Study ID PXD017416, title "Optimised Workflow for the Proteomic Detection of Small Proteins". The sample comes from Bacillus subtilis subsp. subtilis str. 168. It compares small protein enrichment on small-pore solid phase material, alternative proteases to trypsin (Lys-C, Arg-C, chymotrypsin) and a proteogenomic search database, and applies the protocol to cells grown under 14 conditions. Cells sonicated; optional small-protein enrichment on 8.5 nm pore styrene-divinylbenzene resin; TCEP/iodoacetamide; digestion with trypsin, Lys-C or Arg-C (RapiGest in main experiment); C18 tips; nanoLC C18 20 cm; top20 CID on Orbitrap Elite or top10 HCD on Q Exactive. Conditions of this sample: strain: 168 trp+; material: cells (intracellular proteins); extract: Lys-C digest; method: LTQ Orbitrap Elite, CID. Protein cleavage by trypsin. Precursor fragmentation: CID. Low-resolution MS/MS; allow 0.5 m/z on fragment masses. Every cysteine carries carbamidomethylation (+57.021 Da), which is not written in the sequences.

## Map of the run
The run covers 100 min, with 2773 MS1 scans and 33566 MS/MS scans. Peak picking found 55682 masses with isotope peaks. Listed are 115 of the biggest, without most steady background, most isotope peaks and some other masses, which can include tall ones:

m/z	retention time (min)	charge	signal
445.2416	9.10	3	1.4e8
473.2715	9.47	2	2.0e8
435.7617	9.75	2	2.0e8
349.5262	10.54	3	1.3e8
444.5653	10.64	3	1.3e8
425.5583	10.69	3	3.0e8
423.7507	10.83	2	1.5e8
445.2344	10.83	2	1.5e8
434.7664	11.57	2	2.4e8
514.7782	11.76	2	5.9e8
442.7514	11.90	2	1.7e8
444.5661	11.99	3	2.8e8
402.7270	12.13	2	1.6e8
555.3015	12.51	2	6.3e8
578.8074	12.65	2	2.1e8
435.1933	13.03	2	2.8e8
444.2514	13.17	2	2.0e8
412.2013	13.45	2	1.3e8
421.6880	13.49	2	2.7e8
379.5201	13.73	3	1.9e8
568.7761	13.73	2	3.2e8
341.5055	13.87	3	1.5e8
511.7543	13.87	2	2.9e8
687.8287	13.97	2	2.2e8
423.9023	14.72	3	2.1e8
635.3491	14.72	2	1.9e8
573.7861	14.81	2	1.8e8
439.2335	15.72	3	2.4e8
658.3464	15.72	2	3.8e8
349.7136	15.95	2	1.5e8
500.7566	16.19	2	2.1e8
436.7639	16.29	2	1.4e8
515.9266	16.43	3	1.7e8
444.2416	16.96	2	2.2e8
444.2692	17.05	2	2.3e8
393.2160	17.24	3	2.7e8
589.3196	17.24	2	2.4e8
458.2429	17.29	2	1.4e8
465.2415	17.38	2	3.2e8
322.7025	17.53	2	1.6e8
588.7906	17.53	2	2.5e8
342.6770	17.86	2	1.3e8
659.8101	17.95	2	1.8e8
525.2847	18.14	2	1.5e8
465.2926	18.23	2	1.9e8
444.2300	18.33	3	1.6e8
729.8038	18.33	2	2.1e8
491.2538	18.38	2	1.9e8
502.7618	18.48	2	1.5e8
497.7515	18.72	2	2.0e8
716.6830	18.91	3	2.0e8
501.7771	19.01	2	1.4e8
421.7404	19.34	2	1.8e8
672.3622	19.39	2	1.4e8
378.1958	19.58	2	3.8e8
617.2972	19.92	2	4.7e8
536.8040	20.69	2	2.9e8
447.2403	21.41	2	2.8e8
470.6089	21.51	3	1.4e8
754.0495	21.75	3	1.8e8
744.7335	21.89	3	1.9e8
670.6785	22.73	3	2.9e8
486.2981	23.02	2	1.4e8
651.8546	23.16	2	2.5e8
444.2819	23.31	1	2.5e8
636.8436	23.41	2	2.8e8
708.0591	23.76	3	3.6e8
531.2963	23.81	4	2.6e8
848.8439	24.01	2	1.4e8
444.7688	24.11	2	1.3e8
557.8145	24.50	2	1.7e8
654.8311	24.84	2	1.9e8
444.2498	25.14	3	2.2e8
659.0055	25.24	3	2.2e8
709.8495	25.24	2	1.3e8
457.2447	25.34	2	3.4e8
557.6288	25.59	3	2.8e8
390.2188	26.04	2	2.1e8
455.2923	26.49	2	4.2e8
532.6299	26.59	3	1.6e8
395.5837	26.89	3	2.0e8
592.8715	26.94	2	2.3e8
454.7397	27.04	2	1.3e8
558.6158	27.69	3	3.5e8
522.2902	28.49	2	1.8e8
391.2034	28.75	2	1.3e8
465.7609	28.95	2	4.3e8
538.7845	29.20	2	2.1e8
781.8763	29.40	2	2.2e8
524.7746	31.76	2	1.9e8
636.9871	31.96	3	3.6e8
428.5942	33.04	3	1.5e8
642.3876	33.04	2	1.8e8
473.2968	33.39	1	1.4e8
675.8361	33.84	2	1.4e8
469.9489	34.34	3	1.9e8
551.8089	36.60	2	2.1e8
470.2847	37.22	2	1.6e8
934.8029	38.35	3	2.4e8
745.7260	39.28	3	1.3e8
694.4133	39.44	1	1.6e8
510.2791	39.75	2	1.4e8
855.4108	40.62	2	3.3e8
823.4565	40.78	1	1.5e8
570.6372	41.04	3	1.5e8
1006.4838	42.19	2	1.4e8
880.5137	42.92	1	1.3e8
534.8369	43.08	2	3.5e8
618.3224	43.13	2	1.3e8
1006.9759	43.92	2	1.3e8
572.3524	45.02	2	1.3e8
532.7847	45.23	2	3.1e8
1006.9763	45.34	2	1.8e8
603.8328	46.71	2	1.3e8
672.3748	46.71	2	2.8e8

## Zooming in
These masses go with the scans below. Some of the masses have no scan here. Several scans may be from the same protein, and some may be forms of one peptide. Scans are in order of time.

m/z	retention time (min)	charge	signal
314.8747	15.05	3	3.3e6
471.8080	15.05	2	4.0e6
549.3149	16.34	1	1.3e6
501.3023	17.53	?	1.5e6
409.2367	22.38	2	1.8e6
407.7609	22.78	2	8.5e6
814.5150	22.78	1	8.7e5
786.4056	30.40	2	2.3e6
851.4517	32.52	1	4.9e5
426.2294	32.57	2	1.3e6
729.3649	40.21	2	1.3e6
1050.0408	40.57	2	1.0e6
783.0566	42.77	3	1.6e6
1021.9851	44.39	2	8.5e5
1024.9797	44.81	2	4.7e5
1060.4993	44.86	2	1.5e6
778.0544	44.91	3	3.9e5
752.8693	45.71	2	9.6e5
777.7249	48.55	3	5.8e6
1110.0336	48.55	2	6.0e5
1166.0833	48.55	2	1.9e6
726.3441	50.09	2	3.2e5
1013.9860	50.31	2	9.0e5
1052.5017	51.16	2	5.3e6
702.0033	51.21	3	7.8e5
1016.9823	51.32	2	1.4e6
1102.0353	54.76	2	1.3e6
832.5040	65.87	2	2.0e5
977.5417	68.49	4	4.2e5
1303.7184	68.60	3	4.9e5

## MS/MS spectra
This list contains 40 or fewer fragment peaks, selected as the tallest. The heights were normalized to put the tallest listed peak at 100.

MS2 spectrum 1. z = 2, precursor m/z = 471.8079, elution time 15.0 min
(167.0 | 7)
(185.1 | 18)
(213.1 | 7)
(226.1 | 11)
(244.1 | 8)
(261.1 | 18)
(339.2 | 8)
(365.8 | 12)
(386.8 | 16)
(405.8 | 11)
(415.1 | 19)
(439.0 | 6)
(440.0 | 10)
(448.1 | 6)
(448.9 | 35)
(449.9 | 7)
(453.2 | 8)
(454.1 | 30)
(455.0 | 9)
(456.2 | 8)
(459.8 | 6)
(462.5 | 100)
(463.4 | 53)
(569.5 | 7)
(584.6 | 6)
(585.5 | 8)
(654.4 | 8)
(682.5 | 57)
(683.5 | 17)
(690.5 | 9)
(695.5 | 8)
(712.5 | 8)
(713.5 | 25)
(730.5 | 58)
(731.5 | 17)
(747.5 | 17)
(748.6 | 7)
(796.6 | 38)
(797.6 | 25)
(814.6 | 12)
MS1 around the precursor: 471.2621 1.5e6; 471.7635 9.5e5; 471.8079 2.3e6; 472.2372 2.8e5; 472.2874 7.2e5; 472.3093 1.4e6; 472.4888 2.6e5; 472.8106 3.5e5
Putative peptide: LVSRLINK
Confidence in the match: confident, 99%
Also possible: none close
Source protein: Small ribosomal subunit protein uS7 (rpsG, P21469)
Peak assignments:
| m/z | ion |
|---|---|
| 185.1 | a2 |
| 213.1 | b2 |
| 261.1 | y2 |
| 365.8 | y6++ |
| 456.2 | b4 |
| 462.5 | p-H2O++ |
| 569.5 | b5 |
| 654.4 | a6 |
| 682.5 | b6 |
| 683.5 | b6 M+1 |
| 712.5 | y6-H2O |
| 713.5 | y6-NH3 |
| 730.5 | y6 |
| 731.5 | y6 M+1 |
| 796.6 | b7 |
| 797.6 | b7 M+1 |

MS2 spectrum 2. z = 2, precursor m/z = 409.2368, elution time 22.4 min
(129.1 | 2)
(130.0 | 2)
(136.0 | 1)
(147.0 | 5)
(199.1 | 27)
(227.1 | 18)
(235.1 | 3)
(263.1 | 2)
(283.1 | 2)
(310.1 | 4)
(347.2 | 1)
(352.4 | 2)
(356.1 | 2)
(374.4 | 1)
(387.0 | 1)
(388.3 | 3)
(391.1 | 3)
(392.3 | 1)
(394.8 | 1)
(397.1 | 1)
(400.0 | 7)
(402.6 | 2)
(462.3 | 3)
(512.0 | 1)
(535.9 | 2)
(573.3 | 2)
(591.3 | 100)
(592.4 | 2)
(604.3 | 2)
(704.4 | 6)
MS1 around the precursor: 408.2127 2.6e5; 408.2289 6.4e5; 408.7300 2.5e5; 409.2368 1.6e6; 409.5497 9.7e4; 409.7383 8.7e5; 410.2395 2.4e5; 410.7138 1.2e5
Putative peptide: LIEDSIK
Confidence in the match: confident, 98%
Also possible: none close
Source protein: 3-methyl-2-oxobutanoate hydroxymethyltransferase (panB, P52996)
Peak assignments:
| m/z | ion |
|---|---|
| 130.0 | y1-NH3 |
| 147.0 | y1 |
| 199.1 | a2 |
| 227.1 | b2 |
| 462.3 | y4 |
| 573.3 | y5-H2O |
| 591.3 | y5 |
| 592.4 | y5 M+1 |
| 704.4 | y6 |

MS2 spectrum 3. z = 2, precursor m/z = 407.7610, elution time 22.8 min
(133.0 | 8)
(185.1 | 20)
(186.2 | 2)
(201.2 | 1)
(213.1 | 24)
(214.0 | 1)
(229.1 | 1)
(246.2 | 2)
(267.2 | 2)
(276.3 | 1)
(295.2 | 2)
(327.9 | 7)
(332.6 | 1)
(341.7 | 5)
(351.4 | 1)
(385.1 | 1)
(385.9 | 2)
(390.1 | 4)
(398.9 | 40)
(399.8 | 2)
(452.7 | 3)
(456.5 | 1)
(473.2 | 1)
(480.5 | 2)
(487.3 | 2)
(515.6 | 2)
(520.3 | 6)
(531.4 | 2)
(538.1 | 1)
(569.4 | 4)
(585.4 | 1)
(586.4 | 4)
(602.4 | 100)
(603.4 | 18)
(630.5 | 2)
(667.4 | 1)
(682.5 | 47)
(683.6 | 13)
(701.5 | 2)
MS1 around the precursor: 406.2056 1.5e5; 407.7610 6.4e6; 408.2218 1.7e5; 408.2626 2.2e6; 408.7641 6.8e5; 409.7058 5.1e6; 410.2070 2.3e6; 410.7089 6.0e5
Compared with scan 1, the neutral mass is about 128.09 Da lighter. The peaks in common include scan 1's b2, b5 and b6. Shifted by that mass: that scan's y2 to 133.0 (y1 here), y6 to 602.4 (y5 here).
Putative peptide: LVSRLIN
Confidence in the match: confident, 99%
Also possible: none close
Source protein: Small ribosomal subunit protein uS7 (rpsG, P21469)
Peak assignments:
| m/z | ion |
|---|---|
| 133.0 | y1 |
| 185.1 | a2 |
| 213.1 | b2 |
| 398.9 | p-H2O++ |
| 569.4 | b5 |
| 602.4 | y5 |
| 603.4 | y5 M+1 |
| 682.5 | b6 |
| 683.6 | b6 M+1 |
| 701.5 | y6 |

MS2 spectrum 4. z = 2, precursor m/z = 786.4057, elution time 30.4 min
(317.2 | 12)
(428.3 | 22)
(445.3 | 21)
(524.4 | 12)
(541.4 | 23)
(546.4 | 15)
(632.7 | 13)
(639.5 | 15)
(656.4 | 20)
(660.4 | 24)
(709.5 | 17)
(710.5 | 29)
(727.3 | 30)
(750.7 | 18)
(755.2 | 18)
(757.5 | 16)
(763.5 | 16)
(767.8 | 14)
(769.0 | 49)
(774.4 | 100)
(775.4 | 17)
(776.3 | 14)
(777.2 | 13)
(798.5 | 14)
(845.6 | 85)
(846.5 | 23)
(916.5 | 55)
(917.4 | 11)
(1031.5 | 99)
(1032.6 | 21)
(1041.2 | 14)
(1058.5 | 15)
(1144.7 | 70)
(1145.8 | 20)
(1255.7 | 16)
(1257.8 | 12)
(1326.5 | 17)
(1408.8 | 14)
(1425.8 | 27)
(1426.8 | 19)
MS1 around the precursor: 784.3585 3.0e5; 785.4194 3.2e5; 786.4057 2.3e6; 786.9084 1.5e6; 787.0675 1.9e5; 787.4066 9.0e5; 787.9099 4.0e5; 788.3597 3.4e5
Putative peptide: ANEILDAANNTGAAVK
Confidence in the match: confident, 99%
Also possible: none close
Source protein: Small ribosomal subunit protein uS7 (rpsG, P21469)
Peak assignments:
| m/z | ion |
|---|---|
| 317.2 | y3 |
| 428.3 | b4 or y5-NH3 |
| 445.3 | y5 |
| 524.4 | b5-NH3 |
| 541.4 | b5 |
| 546.4 | y6 |
| 639.5 | b6-NH3 |
| 656.4 | b6 |
| 660.4 | y7 |
| 709.5 | b7-H2O |
| 710.5 | b7-NH3 |
| 727.3 | b7 |
| 757.5 | y8-NH3 |
| 774.4 | y8 |
| 775.4 | y8 M+1 |
| 798.5 | b8 |
| 845.6 | y9 |
| 846.5 | y9 M+1 |
| 916.5 | y10 |
| 917.4 | y10 M+1 |
| 1031.5 | y11 |
| 1032.6 | y11 M+1 |
| 1144.7 | y12 |
| 1145.8 | y12 M+1 |
| 1255.7 | b13 |
| 1257.8 | y13 |
| 1326.5 | b14 |
| 1408.8 | b15-NH3 |
| 1425.8 | b15 |
| 1426.8 | b15 M+1 |

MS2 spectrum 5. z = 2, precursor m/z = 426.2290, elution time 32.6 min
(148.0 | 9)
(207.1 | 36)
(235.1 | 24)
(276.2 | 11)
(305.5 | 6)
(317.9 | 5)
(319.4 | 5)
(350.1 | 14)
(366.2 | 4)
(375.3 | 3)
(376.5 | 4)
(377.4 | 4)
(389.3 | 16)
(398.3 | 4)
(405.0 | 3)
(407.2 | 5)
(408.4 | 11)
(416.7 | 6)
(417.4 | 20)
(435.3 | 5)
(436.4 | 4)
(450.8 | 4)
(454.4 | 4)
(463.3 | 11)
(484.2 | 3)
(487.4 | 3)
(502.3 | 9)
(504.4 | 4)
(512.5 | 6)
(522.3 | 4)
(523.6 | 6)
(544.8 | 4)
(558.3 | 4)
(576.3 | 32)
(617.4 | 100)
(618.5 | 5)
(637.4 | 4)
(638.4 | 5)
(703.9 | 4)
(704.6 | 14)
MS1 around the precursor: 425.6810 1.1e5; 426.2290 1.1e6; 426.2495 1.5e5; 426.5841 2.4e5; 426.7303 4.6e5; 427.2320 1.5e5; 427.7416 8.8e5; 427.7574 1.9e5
Putative peptide: SFDIIKE
Confidence in the match: confident, 99%
Also possible: none close
Source protein: Small ribosomal subunit protein uS7 (rpsG, P21469)
Peak assignments:
| m/z | ion |
|---|---|
| 148.0 | y1 |
| 207.1 | a2 |
| 235.1 | b2 |
| 276.2 | y2 |
| 350.1 | b3 |
| 389.3 | y3 |
| 417.4 | p-H2O++ |
| 463.3 | b4 |
| 484.2 | y4-H2O |
| 502.3 | y4 |
| 558.3 | b5-H2O |
| 576.3 | b5 |
| 617.4 | y5 |
| 618.5 | y5 M+1 |
| 704.6 | b6 |

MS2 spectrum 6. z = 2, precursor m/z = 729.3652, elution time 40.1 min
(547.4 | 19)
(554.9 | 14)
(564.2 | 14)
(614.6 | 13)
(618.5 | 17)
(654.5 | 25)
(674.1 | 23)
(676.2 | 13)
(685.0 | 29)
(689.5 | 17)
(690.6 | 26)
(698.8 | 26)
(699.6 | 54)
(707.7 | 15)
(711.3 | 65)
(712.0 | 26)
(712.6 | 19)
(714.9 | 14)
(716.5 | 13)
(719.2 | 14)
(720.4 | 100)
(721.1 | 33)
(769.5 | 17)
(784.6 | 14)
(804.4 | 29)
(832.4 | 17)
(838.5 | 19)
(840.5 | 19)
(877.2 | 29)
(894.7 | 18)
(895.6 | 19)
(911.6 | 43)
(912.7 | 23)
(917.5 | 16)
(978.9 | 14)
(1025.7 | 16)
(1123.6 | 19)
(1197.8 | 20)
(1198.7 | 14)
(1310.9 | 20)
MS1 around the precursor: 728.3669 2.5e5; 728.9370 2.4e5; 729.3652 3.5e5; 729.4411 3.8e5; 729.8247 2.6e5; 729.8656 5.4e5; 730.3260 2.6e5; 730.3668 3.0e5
Putative peptide: LANEILDAANNTGAA
Confidence in the match: fairly confident, 90%
Also possible: none close
Source protein: Small ribosomal subunit protein uS7 (rpsG, P21469)
Peak assignments:
| m/z | ion |
|---|---|
| 547.4 | y6 |
| 618.5 | y7 |
| 654.5 | b6 |
| 689.5 | y8 |
| 720.4 | p-H2O++ |
| 769.5 | b7 |
| 804.4 | y9 |
| 840.5 | b8 |
| 911.6 | b9 |
| 912.7 | b9 M+1 |
| 917.5 | y10 |
| 1025.7 | b10 |

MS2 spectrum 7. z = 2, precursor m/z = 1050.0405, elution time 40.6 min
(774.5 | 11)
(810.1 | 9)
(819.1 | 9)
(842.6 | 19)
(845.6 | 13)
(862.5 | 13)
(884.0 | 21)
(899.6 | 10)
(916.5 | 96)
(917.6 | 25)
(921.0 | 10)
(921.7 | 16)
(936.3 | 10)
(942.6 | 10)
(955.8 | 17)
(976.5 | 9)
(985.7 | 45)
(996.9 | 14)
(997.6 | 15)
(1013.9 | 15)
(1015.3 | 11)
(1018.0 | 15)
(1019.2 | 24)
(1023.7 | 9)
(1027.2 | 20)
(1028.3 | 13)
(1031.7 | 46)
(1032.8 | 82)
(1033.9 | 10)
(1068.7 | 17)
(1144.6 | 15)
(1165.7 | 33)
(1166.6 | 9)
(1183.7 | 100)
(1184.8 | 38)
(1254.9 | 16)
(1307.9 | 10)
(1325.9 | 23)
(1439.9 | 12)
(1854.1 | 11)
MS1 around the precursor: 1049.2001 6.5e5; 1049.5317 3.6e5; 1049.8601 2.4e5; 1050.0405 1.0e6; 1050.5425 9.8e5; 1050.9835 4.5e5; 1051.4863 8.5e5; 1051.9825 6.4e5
Relative to scan 4, the neutral mass is about 527.27 Da heavier. Shared peaks include scan 4's y8, y9, y10, y11 and y12. Moved by the same mass: that scan's b5 to 1068.7 (b9 here), b6 to 1183.7 (b10 here), b7 to 1254.9 (b11 here), b8 to 1325.9 (b12 here), b14 to 1854.1 (b18 here).
Putative peptide: EERLANEILDAANNTGAAVK
Confidence in the match: confident, 99%
Also possible: none close
Source protein: Small ribosomal subunit protein uS7 (rpsG, P21469)
Peak assignments:
| m/z | ion |
|---|---|
| 774.5 | y8 |
| 842.6 | b7 |
| 845.6 | y9 |
| 899.6 | y10-NH3 |
| 916.5 | y10 |
| 917.6 | y10 M+1 |
| 955.8 | b8 |
| 985.7 | y19++ |
| 1031.7 | y11 |
| 1068.7 | b9 |
| 1144.6 | y12 |
| 1165.7 | b10-H2O |
| 1166.6 | b10-H2O M+1 |
| 1183.7 | b10 |
| 1184.8 | b10 M+1 |
| 1254.9 | b11 |
| 1307.9 | b12-H2O |
| 1325.9 | b12 |
| 1439.9 | b13 |
| 1854.1 | b18 |

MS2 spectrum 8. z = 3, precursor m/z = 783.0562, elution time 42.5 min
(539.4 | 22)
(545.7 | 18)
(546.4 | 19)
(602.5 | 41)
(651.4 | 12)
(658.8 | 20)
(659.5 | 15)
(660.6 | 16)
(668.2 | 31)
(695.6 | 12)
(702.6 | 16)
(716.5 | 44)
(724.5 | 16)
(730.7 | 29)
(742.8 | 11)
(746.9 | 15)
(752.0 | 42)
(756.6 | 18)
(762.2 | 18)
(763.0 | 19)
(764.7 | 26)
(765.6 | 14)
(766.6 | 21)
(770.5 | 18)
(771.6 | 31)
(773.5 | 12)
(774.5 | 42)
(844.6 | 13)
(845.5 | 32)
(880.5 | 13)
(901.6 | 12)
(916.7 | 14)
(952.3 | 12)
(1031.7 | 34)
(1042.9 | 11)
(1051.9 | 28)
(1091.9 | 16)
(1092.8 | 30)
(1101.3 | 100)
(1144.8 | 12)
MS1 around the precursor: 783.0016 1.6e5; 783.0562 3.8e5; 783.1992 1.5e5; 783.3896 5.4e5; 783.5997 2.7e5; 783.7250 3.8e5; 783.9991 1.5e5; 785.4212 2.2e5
Against scan 7, the neutral mass is about 248.08 Da heavier. Shared peaks include that scan's y8, y9, y10, y11 and y12.
Putative peptide: TM[Oxidation]EERLANEILDAANNTGAAVK
Confidence in the match: confident, 99%
Also possible: none close
Source protein: Small ribosomal subunit protein uS7 (rpsG, P21469)
Peak assignments:
| m/z | ion |
|---|---|
| 545.7 | b9++ |
| 546.4 | y6 |
| 602.5 | b10++ |
| 658.8 | b11++ |
| 660.6 | y7 |
| 716.5 | b12++ |
| 752.0 | b13++ |
| 774.5 | y8 |
| 844.6 | b15++ |
| 845.5 | y9 |
| 901.6 | b16++ |
| 916.7 | y10 |
| 952.3 | b17++ |
| 1031.7 | y11 |
| 1051.9 | b20++ |
| 1101.3 | b21++ |
| 1144.8 | y12 |

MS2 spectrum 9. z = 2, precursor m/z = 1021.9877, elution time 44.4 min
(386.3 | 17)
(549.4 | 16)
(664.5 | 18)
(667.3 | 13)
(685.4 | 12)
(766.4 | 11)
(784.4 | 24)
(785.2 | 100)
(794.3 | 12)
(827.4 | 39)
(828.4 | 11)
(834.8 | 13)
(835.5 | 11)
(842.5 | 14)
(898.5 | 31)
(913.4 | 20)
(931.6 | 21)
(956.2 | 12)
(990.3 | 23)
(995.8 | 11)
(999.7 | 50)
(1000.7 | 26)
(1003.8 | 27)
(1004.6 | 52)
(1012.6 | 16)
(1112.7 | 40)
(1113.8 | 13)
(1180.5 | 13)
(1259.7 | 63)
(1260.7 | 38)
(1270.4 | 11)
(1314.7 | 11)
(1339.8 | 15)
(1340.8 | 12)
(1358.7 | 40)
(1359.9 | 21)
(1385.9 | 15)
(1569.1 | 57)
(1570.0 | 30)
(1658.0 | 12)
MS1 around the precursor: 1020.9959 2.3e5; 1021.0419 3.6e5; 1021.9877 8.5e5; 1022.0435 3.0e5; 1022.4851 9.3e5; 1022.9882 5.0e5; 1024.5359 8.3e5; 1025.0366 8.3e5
Putative peptide: ESEEPIVM[Oxidation]LTAYDYPAAK
Confidence in the match: confident, 99%
Also possible: none close
Source protein: 3-methyl-2-oxobutanoate hydroxymethyltransferase (panB, P52996)
Peak assignments:
| m/z | ion |
|---|---|
| 386.3 | y4 |
| 549.4 | y5 |
| 664.5 | y6 |
| 667.3 | b6-H2O |
| 685.4 | b6 |
| 766.4 | b7-H2O |
| 784.4 | b7 |
| 785.2 | y14++ |
| 827.4 | y7 |
| 828.4 | y7 M+1 |
| 898.5 | y8 |
| 913.4 | b8-H2O |
| 931.6 | b8 |
| 999.7 | y9 |
| 1000.7 | y9 M+1 |
| 1112.7 | y10 |
| 1113.8 | y10 M+1 |
| 1259.7 | y11 |
| 1260.7 | y11 M+1 |
| 1358.7 | y12 |
| 1569.1 | y14 |
| 1570.0 | y14 M+1 |
| 1658.0 | b14 |

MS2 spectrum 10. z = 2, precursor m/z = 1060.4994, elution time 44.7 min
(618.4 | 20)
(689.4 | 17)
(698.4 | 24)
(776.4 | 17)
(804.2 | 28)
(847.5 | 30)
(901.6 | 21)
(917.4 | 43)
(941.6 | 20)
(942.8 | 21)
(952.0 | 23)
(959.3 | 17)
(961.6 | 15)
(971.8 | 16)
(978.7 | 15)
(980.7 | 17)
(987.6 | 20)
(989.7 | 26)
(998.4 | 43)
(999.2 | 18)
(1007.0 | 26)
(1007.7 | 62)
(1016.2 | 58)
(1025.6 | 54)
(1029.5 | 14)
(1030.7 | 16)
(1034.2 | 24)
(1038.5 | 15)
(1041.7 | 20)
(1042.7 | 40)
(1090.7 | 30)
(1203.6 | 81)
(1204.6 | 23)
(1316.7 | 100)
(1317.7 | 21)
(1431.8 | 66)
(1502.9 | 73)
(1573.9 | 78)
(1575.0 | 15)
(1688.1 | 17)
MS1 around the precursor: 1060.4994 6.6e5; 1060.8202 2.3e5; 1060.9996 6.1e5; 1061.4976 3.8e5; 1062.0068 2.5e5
Compared with scan 8, the neutral mass is about 227.16 Da lighter. Recurring here: that scan's b16++ and b17++. Shifted by that mass: that scan's y9 to 618.4 (y7 here), y10 to 689.4 (y8 here), y11 to 804.2 (y9 here), y12 to 917.4 (y10 here).
Putative peptide: TM[Oxidation]EERLANEILDAANNTGAA
Confidence in the match: confident, 99%
Also possible: none close
Source protein: Small ribosomal subunit protein uS7 (rpsG, P21469)
Peak assignments:
| m/z | ion |
|---|---|
| 618.4 | y7 |
| 689.4 | y8 |
| 776.4 | b6 |
| 804.2 | y9 |
| 847.5 | b7 |
| 901.6 | b16++ |
| 917.4 | y10 |
| 952.0 | b17++ |
| 961.6 | b8 |
| 980.7 | b18++ |
| 1016.2 | b19++ |
| 1030.7 | y11 |
| 1090.7 | b9 |
| 1203.6 | b10 |
| 1204.6 | b10 M+1 |
| 1316.7 | b11 |
| 1317.7 | b11 M+1 |
| 1431.8 | b12 |
| 1502.9 | b13 |
| 1573.9 | b14 |
| 1575.0 | b14 M+1 |

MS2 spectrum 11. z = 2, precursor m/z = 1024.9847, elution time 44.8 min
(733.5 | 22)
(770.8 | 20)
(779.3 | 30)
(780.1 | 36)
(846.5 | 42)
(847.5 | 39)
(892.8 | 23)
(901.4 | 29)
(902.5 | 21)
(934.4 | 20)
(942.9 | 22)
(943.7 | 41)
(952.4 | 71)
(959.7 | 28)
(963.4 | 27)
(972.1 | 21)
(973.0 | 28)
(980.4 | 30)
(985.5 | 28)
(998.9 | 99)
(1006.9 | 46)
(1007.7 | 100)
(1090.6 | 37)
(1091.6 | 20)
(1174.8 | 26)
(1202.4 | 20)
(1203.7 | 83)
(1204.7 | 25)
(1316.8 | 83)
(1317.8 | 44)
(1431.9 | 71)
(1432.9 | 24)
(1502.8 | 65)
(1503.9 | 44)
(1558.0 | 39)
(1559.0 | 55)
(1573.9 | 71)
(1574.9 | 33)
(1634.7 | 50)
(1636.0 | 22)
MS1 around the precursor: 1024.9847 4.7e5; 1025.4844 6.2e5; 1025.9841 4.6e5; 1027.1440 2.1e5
Relative to scan 10, the neutral mass is about 71.03 Da lighter. Recurring here: scan 10's b9, b10, b11, b12, b13 and b14. Moved by the same mass: that scan's y9 to 733.5 (y8 here), y10 to 846.5 (y9 here), y11 to 959.7 (y10 here).
Putative peptide: TM[Oxidation]EERLANEILDAANNTGA
Confidence in the match: confident, 99%
Also possible: none close
Source protein: Small ribosomal subunit protein uS7 (rpsG, P21469)
Peak assignments:
| m/z | ion |
|---|---|
| 733.5 | y8 |
| 846.5 | y9 |
| 901.4 | y17++ or b16++ |
| 959.7 | y10 |
| 1090.6 | b9 |
| 1091.6 | b9 M+1 |
| 1203.7 | b10 |
| 1204.7 | b10 M+1 |
| 1316.8 | b11 |
| 1317.8 | b11 M+1 |
| 1431.9 | b12 |
| 1432.9 | b12 M+1 |
| 1502.8 | b13 |
| 1503.9 | b13 M+1 |
| 1573.9 | b14 |
| 1574.9 | b14 M+1 |

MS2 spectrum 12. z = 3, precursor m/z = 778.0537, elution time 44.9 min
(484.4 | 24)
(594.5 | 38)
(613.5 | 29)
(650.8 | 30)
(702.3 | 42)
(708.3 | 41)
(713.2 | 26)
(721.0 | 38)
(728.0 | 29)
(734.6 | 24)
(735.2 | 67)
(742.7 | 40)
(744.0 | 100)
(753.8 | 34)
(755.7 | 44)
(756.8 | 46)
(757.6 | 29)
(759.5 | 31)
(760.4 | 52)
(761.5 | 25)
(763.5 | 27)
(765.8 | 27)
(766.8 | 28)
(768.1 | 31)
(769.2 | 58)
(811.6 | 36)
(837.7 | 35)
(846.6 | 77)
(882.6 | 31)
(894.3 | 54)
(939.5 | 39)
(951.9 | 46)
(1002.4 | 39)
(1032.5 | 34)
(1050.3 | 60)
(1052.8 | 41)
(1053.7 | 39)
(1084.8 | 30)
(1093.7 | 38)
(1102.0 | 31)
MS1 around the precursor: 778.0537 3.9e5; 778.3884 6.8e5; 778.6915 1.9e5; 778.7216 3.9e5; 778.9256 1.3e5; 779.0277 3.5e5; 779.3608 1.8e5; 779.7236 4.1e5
Putative peptide: TMEERLANEILDAANN[Deamidated]TGAAVK
Confidence in the match: tentative, 45%
Also possible: TMEERLANEILDAAN[Deamidated]NTGAAVK, doubtful, 25%; something unlisted, doubtful, 30%
Localization is not certain.
Source protein: Small ribosomal subunit protein uS7 (rpsG, P21469), if the peptide is right
Peak assignments for the leading candidate:
| m/z | ion |
|---|---|
| 594.5 | b10++ |
| 650.8 | b11++ |
| 708.3 | b12++ |
| 744.0 | b13++ |
| 760.4 | b6 |
| 761.5 | b6 M+1 |
| 846.6 | y9 |
| 894.3 | b16++ |
| 1032.5 | y11 |
| 1084.8 | b21-H2O++ |
| 1093.7 | b21++ |

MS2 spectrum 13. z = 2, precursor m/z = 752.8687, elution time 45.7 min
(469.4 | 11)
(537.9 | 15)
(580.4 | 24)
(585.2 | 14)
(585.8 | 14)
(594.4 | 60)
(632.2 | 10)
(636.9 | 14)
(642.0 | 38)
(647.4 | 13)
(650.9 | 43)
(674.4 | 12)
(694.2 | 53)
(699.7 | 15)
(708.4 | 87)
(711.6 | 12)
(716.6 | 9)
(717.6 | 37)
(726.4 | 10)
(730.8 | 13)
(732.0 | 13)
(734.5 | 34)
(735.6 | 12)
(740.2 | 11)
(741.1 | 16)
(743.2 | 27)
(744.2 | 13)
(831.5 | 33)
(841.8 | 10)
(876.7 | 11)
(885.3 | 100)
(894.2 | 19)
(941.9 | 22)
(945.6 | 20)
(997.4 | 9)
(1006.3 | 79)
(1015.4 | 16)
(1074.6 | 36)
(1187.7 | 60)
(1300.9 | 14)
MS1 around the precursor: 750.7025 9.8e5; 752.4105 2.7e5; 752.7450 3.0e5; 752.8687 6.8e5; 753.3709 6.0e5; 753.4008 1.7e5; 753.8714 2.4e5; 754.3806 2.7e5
Putative peptide: TMEERLANEILDA
Confidence in the match: confident, 99%
Also possible: none close
Source protein: Small ribosomal subunit protein uS7 (rpsG, P21469)
Peak assignments:
| m/z | ion |
|---|---|
| 537.9 | b9++ |
| 594.4 | b10++ |
| 636.9 | y11++ |
| 647.4 | b5 |
| 650.9 | b11++ |
| 674.4 | y6 |
| 708.4 | b12++ |
| 831.5 | b7 |
| 945.6 | b8 |
| 1074.6 | b9 |
| 1187.7 | b10 |
| 1300.9 | b11 |

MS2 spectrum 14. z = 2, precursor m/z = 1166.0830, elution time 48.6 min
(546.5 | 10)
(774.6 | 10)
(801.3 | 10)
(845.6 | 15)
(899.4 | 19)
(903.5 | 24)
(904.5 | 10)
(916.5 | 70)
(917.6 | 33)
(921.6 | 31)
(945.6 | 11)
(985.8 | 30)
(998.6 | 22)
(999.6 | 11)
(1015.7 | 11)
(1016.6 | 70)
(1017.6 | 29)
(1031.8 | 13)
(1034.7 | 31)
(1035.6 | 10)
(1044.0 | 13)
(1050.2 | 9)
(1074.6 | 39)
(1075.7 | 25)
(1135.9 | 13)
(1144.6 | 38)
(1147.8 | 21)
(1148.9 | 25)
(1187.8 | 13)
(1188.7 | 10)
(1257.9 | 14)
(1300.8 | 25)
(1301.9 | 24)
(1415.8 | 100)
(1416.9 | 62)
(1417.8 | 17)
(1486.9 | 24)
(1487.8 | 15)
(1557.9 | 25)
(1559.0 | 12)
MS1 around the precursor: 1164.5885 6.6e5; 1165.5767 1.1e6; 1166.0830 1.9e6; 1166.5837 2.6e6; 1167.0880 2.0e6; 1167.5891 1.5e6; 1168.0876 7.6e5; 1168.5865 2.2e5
Against scan 8, this peptide measures about 16.00 Da lighter. Recurring here: that scan's y6, y8, y9, y10, y11 and y12.
Putative peptide: TMEERLANEILDAANNTGAAVK
Confidence in the match: confident, 99%
Also possible: none close
Source protein: Small ribosomal subunit protein uS7 (rpsG, P21469)
Peak assignments:
| m/z | ion |
|---|---|
| 546.5 | y6 |
| 774.6 | y8 |
| 845.6 | y9 |
| 916.5 | y10 |
| 917.6 | y10 M+1 |
| 945.6 | b8 |
| 985.8 | y19++ |
| 1031.8 | y11 |
| 1050.2 | y20++ |
| 1074.6 | b9 |
| 1075.7 | b9 M+1 |
| 1144.6 | y12 |
| 1187.8 | b10 |
| 1188.7 | b10 M+1 |
| 1257.9 | y13 |
| 1300.8 | b11 |
| 1301.9 | b11 M+1 |
| 1415.8 | b12 |
| 1416.9 | b12 M+1 |
| 1486.9 | b13 |
| 1487.8 | b13 M+1 |
| 1557.9 | b14 |
| 1559.0 | b14 M+1 |

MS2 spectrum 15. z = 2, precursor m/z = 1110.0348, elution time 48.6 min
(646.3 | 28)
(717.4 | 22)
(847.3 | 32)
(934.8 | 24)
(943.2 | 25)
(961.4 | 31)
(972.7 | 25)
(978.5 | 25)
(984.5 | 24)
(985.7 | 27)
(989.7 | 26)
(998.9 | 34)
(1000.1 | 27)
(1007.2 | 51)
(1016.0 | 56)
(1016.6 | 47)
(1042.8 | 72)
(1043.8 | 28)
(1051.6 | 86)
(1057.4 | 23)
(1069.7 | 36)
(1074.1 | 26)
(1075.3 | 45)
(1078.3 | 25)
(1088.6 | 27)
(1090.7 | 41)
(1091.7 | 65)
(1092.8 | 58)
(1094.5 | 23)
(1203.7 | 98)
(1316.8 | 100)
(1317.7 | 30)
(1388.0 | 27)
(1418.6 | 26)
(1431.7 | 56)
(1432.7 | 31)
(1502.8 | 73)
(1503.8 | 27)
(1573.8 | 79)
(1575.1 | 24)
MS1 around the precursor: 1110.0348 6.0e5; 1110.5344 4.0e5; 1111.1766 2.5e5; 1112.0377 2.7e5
Relative to scan 10, the neutral mass is about 99.07 Da heavier. The peaks in common include that scan's b7, b8, b9, b10, b11, b12, b13 and b14. Shifted by that mass: scan 10's y7 to 717.4 (y8 here), y10 to 1016.6 (y11 here).
Putative peptide: TM[Oxidation]EERLANEILDAANNTGAAV
Confidence in the match: confident, 99%
Also possible: none close
Source protein: Small ribosomal subunit protein uS7 (rpsG, P21469)
Peak assignments:
| m/z | ion |
|---|---|
| 646.3 | y7 or b5-NH3 |
| 717.4 | y8 |
| 847.3 | b7 |
| 961.4 | b8 |
| 1016.6 | y11 |
| 1051.6 | b20++ |
| 1090.7 | b9 |
| 1203.7 | b10 |
| 1316.8 | b11 |
| 1317.7 | b11 M+1 |
| 1431.7 | b12 |
| 1432.7 | b12 M+1 |
| 1502.8 | b13 |
| 1503.8 | b13 M+1 |
| 1573.8 | b14 |

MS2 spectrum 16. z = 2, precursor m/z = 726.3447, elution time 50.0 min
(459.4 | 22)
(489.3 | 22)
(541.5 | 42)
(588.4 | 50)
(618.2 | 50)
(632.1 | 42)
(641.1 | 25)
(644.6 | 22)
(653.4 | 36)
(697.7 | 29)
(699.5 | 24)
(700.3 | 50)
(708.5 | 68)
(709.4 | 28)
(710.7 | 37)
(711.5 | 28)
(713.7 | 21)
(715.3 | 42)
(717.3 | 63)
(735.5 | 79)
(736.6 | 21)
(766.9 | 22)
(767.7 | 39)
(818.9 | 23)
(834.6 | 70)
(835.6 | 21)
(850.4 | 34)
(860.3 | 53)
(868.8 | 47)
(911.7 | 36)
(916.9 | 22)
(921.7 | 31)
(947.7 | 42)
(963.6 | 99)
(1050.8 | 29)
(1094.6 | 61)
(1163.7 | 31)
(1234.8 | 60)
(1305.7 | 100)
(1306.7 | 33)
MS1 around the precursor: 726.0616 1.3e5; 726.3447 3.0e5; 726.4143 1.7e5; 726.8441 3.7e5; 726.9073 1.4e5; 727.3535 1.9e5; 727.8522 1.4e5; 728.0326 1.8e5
Putative peptide: GNDAMEVFEQALK
Confidence in the match: confident, 99%
Also possible: none close
Source protein: Small ribosomal subunit protein uS7 (rpsG, P21469)
Peak assignments:
| m/z | ion |
|---|---|
| 459.4 | y4 |
| 489.3 | b5 |
| 588.4 | y5 |
| 618.2 | b6 |
| 641.1 | y11++ |
| 735.5 | y6 |
| 736.6 | y6 M+1 |
| 834.6 | y7 |
| 835.6 | y7 M+1 |
| 963.6 | y8 |
| 1094.6 | y9 |
| 1305.7 | b12 |
| 1306.7 | b12 M+1 |

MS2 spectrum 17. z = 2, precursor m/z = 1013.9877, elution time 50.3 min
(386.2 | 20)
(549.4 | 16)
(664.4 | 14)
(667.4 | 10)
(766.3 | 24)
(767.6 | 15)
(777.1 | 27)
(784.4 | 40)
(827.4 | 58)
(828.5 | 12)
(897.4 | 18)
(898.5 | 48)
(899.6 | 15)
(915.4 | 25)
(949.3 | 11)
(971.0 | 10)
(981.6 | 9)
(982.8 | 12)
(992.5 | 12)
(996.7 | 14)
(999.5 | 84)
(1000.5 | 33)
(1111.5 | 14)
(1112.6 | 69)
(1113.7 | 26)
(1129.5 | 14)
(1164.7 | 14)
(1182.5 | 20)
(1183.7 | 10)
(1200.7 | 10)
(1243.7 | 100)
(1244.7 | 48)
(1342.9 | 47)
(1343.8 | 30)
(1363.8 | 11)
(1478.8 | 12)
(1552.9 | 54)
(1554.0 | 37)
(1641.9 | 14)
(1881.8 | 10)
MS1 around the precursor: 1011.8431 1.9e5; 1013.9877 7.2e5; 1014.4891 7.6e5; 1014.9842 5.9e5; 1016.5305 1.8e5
Relative to scan 9, this peptide measures about 16.00 Da lighter. Shared peaks include scan 9's b7, y4, y5, y6, y7, y8, y9 and y10. Shifted by that mass: scan 9's b8 to 915.4, b14 to 1641.9, y11 to 1243.7, y12 to 1342.9, y14 to 1552.9.
Putative peptide: ESEEPIVMLTAYDYPAAK
Confidence in the match: confident, 99%
Also possible: none close
Source protein: 3-methyl-2-oxobutanoate hydroxymethyltransferase (panB, P52996)
Peak assignments:
| m/z | ion |
|---|---|
| 386.2 | y4 |
| 549.4 | y5 |
| 664.4 | y6 |
| 667.4 | b6-H2O |
| 766.3 | b7-H2O |
| 777.1 | y14++ |
| 784.4 | b7 |
| 827.4 | y7 |
| 828.5 | y7 M+1 |
| 897.4 | b8-H2O |
| 898.5 | y8 |
| 899.6 | y8 M+1 |
| 915.4 | b8 |
| 981.6 | y9-H2O |
| 999.5 | y9 |
| 1000.5 | y9 M+1 |
| 1111.5 | b10-H2O |
| 1112.6 | y10 |
| 1113.7 | y10 M+1 |
| 1129.5 | b10 |
| 1200.7 | b11 |
| 1243.7 | y11 |
| 1244.7 | y11 M+1 |
| 1342.9 | y12 |
| 1343.8 | y12 M+1 |
| 1363.8 | b12 |
| 1478.8 | b13 |
| 1552.9 | y14 |
| 1554.0 | y14 M+1 |
| 1641.9 | b14 |

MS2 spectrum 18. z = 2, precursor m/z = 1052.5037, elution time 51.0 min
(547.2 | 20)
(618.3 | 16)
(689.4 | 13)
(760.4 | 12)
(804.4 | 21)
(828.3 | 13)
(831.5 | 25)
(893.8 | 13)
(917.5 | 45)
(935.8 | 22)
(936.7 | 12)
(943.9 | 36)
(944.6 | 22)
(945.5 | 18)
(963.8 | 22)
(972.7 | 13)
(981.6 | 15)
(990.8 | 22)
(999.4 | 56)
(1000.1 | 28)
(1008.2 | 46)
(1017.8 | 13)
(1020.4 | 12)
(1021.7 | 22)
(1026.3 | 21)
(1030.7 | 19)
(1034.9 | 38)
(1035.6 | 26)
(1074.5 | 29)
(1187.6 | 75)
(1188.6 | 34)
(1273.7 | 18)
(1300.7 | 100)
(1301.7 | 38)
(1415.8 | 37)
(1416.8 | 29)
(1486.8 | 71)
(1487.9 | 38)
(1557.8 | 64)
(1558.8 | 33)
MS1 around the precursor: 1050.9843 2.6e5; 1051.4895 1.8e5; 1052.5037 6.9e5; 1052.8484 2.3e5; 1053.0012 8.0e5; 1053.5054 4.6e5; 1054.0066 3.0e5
Against scan 10, this peptide measures about 15.99 Da lighter. The peaks in common include scan 10's y7, y8, y9, y10 and y11. Shifted by that mass: that scan's b6 to 760.4, b7 to 831.5, b8 to 945.5, b9 to 1074.5, b10 to 1187.6.
Putative peptide: TMEERLANEILDAANNTGAA
Confidence in the match: confident, 99%
Also possible: none close
Source protein: Small ribosomal subunit protein uS7 (rpsG, P21469)
Peak assignments:
| m/z | ion |
|---|---|
| 547.2 | y6 |
| 618.3 | y7 |
| 689.4 | y8 |
| 760.4 | b6 |
| 804.4 | y9 |
| 831.5 | b7 |
| 893.8 | b16++ |
| 917.5 | y10 |
| 945.5 | b8 |
| 972.7 | b18++ |
| 1008.2 | b19++ |
| 1030.7 | y11 |
| 1074.5 | b9 |
| 1187.6 | b10 |
| 1188.6 | b10 M+1 |
| 1273.7 | y13 |
| 1300.7 | b11 |
| 1301.7 | b11 M+1 |
| 1415.8 | b12 |
| 1416.8 | b12 M+1 |
| 1486.8 | b13 |
| 1487.9 | b13 M+1 |
| 1557.8 | b14 |
| 1558.8 | b14 M+1 |

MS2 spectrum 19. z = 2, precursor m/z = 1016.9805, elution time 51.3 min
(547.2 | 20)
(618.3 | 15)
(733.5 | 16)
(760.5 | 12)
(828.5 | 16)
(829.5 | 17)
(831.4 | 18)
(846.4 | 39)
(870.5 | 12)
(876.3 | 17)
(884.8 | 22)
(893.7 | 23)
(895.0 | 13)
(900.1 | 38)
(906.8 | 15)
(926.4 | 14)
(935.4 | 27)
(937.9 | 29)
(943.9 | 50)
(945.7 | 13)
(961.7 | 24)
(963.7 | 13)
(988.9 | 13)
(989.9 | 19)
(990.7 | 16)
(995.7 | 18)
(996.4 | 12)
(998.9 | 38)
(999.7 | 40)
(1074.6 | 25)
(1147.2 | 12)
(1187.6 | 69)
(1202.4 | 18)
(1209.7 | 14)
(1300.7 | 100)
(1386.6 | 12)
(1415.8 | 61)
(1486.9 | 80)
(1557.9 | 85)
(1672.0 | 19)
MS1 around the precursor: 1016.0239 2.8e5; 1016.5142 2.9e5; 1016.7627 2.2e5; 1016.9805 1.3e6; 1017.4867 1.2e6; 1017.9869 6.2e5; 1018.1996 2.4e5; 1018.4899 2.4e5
Relative to scan 11, the neutral mass is about 16.01 Da lighter. Recurring here: that scan's y8 and y9. Shifted by that mass: that scan's b9 to 1074.6, b10 to 1187.6, b11 to 1300.7, b12 to 1415.8, b13 to 1486.9.
Putative peptide: TMEERLANEILDAANNTGA
Confidence in the match: confident, 99%
Also possible: none close
Source protein: Small ribosomal subunit protein uS7 (rpsG, P21469)
Peak assignments:
| m/z | ion |
|---|---|
| 547.2 | y6 |
| 618.3 | y7 |
| 733.5 | y8 |
| 760.5 | b6 |
| 828.5 | y9-H2O |
| 829.5 | y9-NH3 |
| 831.4 | b7 |
| 846.4 | y9 |
| 893.7 | b16++ |
| 943.9 | b17++ |
| 945.7 | b8 |
| 1074.6 | b9 |
| 1187.6 | b10 |
| 1300.7 | b11 |
| 1386.6 | y14 |
| 1415.8 | b12 |
| 1486.9 | b13 |
| 1557.9 | b14 |
| 1672.0 | y16 or b15 |

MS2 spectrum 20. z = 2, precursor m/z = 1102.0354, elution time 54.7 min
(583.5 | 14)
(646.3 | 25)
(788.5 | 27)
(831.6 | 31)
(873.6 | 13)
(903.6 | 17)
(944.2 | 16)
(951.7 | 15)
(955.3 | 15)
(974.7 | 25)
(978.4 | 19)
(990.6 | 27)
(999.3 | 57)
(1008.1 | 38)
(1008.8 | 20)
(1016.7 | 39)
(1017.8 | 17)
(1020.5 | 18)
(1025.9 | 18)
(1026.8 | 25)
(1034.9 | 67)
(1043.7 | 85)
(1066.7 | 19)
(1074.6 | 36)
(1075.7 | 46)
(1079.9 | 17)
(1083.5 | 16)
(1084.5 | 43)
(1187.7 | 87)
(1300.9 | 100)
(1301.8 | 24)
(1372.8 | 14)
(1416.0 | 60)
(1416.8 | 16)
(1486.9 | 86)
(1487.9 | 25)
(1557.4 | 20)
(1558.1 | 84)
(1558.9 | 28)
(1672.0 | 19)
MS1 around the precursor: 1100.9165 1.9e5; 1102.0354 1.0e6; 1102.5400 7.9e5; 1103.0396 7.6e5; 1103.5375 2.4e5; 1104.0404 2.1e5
Compared with scan 15, this peptide measures about 16.00 Da lighter. The peaks in common include that scan's y11. Shifted by that mass: scan 15's b7 to 831.6, b9 to 1074.6, b10 to 1187.7, b11 to 1300.9, b12 to 1416.0.
Putative peptide: TMEERLANEILDAANNTGAAV
Confidence in the match: confident, 99%
Also possible: none close
Source protein: Small ribosomal subunit protein uS7 (rpsG, P21469)
Peak assignments:
| m/z | ion |
|---|---|
| 646.3 | y7 |
| 788.5 | y9 |
| 831.6 | b7 |
| 903.6 | y10 |
| 944.2 | b17++ |
| 1008.1 | b19++ |
| 1016.7 | y11 |
| 1017.8 | y11 M+1 |
| 1043.7 | b20++ |
| 1074.6 | b9 |
| 1187.7 | b10 |
| 1300.9 | b11 |
| 1301.8 | b11 M+1 |
| 1372.8 | y14 |
| 1416.0 | b12 |
| 1416.8 | b12 M+1 |
| 1486.9 | b13 |
| 1487.9 | b13 M+1 |
| 1558.1 | b14 |
| 1558.9 | b14 M+1 |
| 1672.0 | b15 |

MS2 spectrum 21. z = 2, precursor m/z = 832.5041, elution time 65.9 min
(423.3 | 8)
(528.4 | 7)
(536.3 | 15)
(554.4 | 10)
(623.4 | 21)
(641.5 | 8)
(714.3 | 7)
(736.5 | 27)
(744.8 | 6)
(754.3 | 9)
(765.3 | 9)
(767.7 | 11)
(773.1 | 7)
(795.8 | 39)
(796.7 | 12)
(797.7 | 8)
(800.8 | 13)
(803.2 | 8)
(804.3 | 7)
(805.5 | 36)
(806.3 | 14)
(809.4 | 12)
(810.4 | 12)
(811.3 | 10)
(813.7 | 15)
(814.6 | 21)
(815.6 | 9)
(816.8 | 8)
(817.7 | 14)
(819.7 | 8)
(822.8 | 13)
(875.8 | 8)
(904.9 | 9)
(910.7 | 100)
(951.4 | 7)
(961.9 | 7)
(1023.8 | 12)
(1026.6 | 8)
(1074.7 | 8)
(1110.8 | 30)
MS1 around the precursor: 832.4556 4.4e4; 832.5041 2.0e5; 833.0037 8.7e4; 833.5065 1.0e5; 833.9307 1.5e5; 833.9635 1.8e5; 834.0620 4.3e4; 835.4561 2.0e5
Putative peptide: [Delta:H(2)C(2)]-IAETLSIPVIGIGAGVK
Confidence in the match: doubtful, 35%
Also possible: something unlisted, leaning, 65%
Source protein: 3-methyl-2-oxobutanoate hydroxymethyltransferase (panB, P52996), if the peptide is right
Peak assignments:
| m/z | ion |
|---|---|
| 423.3 | b4-H2O |
| 554.4 | b5 |
| 623.4 | b6-H2O |
| 641.5 | b6 |
| 736.5 | b7-H2O |
| 813.7 | y9 |
| 910.7 | y10 |
| 1023.8 | y11 |
| 1110.8 | y12 |

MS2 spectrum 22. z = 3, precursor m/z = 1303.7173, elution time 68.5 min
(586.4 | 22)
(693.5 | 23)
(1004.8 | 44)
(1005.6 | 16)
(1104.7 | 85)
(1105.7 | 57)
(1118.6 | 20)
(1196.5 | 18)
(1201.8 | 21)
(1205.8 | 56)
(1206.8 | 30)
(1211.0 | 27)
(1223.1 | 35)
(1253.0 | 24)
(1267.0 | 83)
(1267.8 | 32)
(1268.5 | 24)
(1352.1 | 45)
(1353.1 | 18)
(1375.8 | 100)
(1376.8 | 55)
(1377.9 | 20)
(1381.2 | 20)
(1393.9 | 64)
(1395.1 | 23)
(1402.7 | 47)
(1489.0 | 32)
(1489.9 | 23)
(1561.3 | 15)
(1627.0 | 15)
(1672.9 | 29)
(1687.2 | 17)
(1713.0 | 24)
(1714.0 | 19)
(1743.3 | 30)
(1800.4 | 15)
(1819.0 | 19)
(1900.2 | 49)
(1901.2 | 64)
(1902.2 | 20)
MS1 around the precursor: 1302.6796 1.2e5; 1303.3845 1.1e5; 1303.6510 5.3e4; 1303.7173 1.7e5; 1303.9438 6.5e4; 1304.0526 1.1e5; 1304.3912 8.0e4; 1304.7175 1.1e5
Putative peptide: LEGGEGVFESIRALTLGGIPVVSHLGLTPQSVGVLGGYK at M+2
Confidence in the match: fairly confident, 90%
Also possible: none close
Source protein: 3-methyl-2-oxobutanoate hydroxymethyltransferase (panB, P52996)
Peak assignments:
| m/z | ion |
|---|---|
| 693.5 | y7 |
| 1004.8 | y20++ |
| 1104.7 | y11 |
| 1105.7 | y11 M+1 |
| 1118.6 | b11 |
| 1205.8 | y12 |
| 1206.8 | y12 M+1 |
| 1267.0 | b25++ |
| 1352.1 | b27++ |
| 1375.8 | y14 |
| 1376.8 | y14 M+1 |
| 1402.7 | b28++ |
| 1489.0 | y15 |
| 1489.9 | y15 M+1 |
| 1672.9 | b16 |
| 1713.0 | y17 |
| 1714.0 | y17 M+1 |
| 1900.2 | b19 |
| 1901.2 | b19 M+1 |

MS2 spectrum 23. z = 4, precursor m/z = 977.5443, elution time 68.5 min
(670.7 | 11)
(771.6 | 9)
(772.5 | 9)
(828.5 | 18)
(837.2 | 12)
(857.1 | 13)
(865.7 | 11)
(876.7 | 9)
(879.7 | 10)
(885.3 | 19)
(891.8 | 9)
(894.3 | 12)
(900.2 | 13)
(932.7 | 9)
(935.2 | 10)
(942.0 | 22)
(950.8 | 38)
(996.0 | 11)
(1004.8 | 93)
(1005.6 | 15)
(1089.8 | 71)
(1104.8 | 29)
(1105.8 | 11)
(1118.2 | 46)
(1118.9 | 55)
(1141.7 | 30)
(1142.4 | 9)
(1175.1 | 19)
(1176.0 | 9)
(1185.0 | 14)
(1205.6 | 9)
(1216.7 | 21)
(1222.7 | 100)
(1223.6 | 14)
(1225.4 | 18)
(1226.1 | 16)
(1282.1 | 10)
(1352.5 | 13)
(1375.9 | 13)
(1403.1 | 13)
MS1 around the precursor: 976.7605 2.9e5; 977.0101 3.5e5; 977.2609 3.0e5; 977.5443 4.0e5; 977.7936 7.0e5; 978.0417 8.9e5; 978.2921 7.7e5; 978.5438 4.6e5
Putative peptide: LEGGEGVFESIRALTLGGIPVVSHLGLTPQSVGVLGGYK
Confidence in the match: fairly confident, 90%
Also possible: none close
Source protein: 3-methyl-2-oxobutanoate hydroxymethyltransferase (panB, P52996)
Peak assignments:
| m/z | ion |
|---|---|
| 771.6 | b8-H2O or b15-H2O++ |
| 837.2 | b16++ |
| 865.7 | b17++ |
| 879.7 | y9 |
| 894.3 | b18++ |
| 950.8 | b19++ |
| 1004.8 | y20++ |
| 1104.8 | y11 |
| 1105.8 | y11 M+1 |
| 1118.2 | y23++ |
| 1141.7 | b23++ or y34+++ |
| 1175.1 | y24++ |
| 1205.6 | y12 |
| 1222.7 | y37+++ |
| 1225.4 | y25++ |
| 1282.1 | y26++ |
| 1375.9 | y14 |

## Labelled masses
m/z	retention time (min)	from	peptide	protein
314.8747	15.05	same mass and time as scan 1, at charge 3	LVSRLINK	rpsG
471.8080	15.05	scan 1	LVSRLINK	rpsG
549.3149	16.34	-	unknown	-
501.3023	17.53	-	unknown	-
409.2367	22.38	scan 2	LIEDSIK	panB
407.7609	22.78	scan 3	LVSRLIN	rpsG
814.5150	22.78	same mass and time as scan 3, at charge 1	LVSRLIN	rpsG
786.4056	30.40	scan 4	ANEILDAANNTGAAVK	rpsG
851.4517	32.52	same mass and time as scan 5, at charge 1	SFDIIKE	rpsG
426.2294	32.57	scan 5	SFDIIKE	rpsG
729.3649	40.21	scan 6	LANEILDAANNTGAA	rpsG
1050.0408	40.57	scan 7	EERLANEILDAANNTGAAVK	rpsG
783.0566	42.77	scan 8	TM[Oxidation]EERLANEILDAANNTGAAVK	rpsG
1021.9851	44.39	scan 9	ESEEPIVM[Oxidation]LTAYDYPAAK	panB
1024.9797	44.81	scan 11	TM[Oxidation]EERLANEILDAANNTGA	rpsG
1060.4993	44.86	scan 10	TM[Oxidation]EERLANEILDAANNTGAA	rpsG
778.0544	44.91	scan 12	TMEERLANEILDAANN[Deamidated]TGAAVK (only a guess)	rpsG, if the peptide is right
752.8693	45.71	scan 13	TMEERLANEILDA	rpsG
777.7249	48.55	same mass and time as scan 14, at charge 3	TMEERLANEILDAANNTGAAVK	rpsG
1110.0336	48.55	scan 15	TM[Oxidation]EERLANEILDAANNTGAAV	rpsG
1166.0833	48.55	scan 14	TMEERLANEILDAANNTGAAVK	rpsG
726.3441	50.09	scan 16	GNDAMEVFEQALK	rpsG
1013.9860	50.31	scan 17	ESEEPIVMLTAYDYPAAK	panB
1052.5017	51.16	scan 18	TMEERLANEILDAANNTGAA	rpsG
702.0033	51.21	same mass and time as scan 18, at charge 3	TMEERLANEILDAANNTGAA	rpsG
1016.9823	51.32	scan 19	TMEERLANEILDAANNTGA	rpsG
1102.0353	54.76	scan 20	TMEERLANEILDAANNTGAAV	rpsG
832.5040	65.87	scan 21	[Delta:H(2)C(2)]-IAETLSIPVIGIGAGVK (only a guess)	panB, if the peptide is right
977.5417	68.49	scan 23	LEGGEGVFESIRALTLGGIPVVSHLGLTPQSVGVLGGYK	panB
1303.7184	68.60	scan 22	LEGGEGVFESIRALTLGGIPVVSHLGLTPQSVGVLGGYK at M+2	panB

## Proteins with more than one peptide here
- Scans 1, 3, 4, 5, 6, 7, 8, 10, 11, 13, 14, 15, 16, 18, 19 and 20: 12 peptides of Small ribosomal subunit protein uS7 (rpsG, P21469). These scans cover residues 22-29, 46-52, 55-67 and 115-136 of its 156 residues. Scan 12 may belong here too.
- Scans 2, 9, 17, 22 and 23: 3 peptides of 3-methyl-2-oxobutanoate hydroxymethyltransferase (panB, P52996). These scans cover residues 12-29, 113-151 and 163-169 of its 277 residues. Scan 21 may belong here too.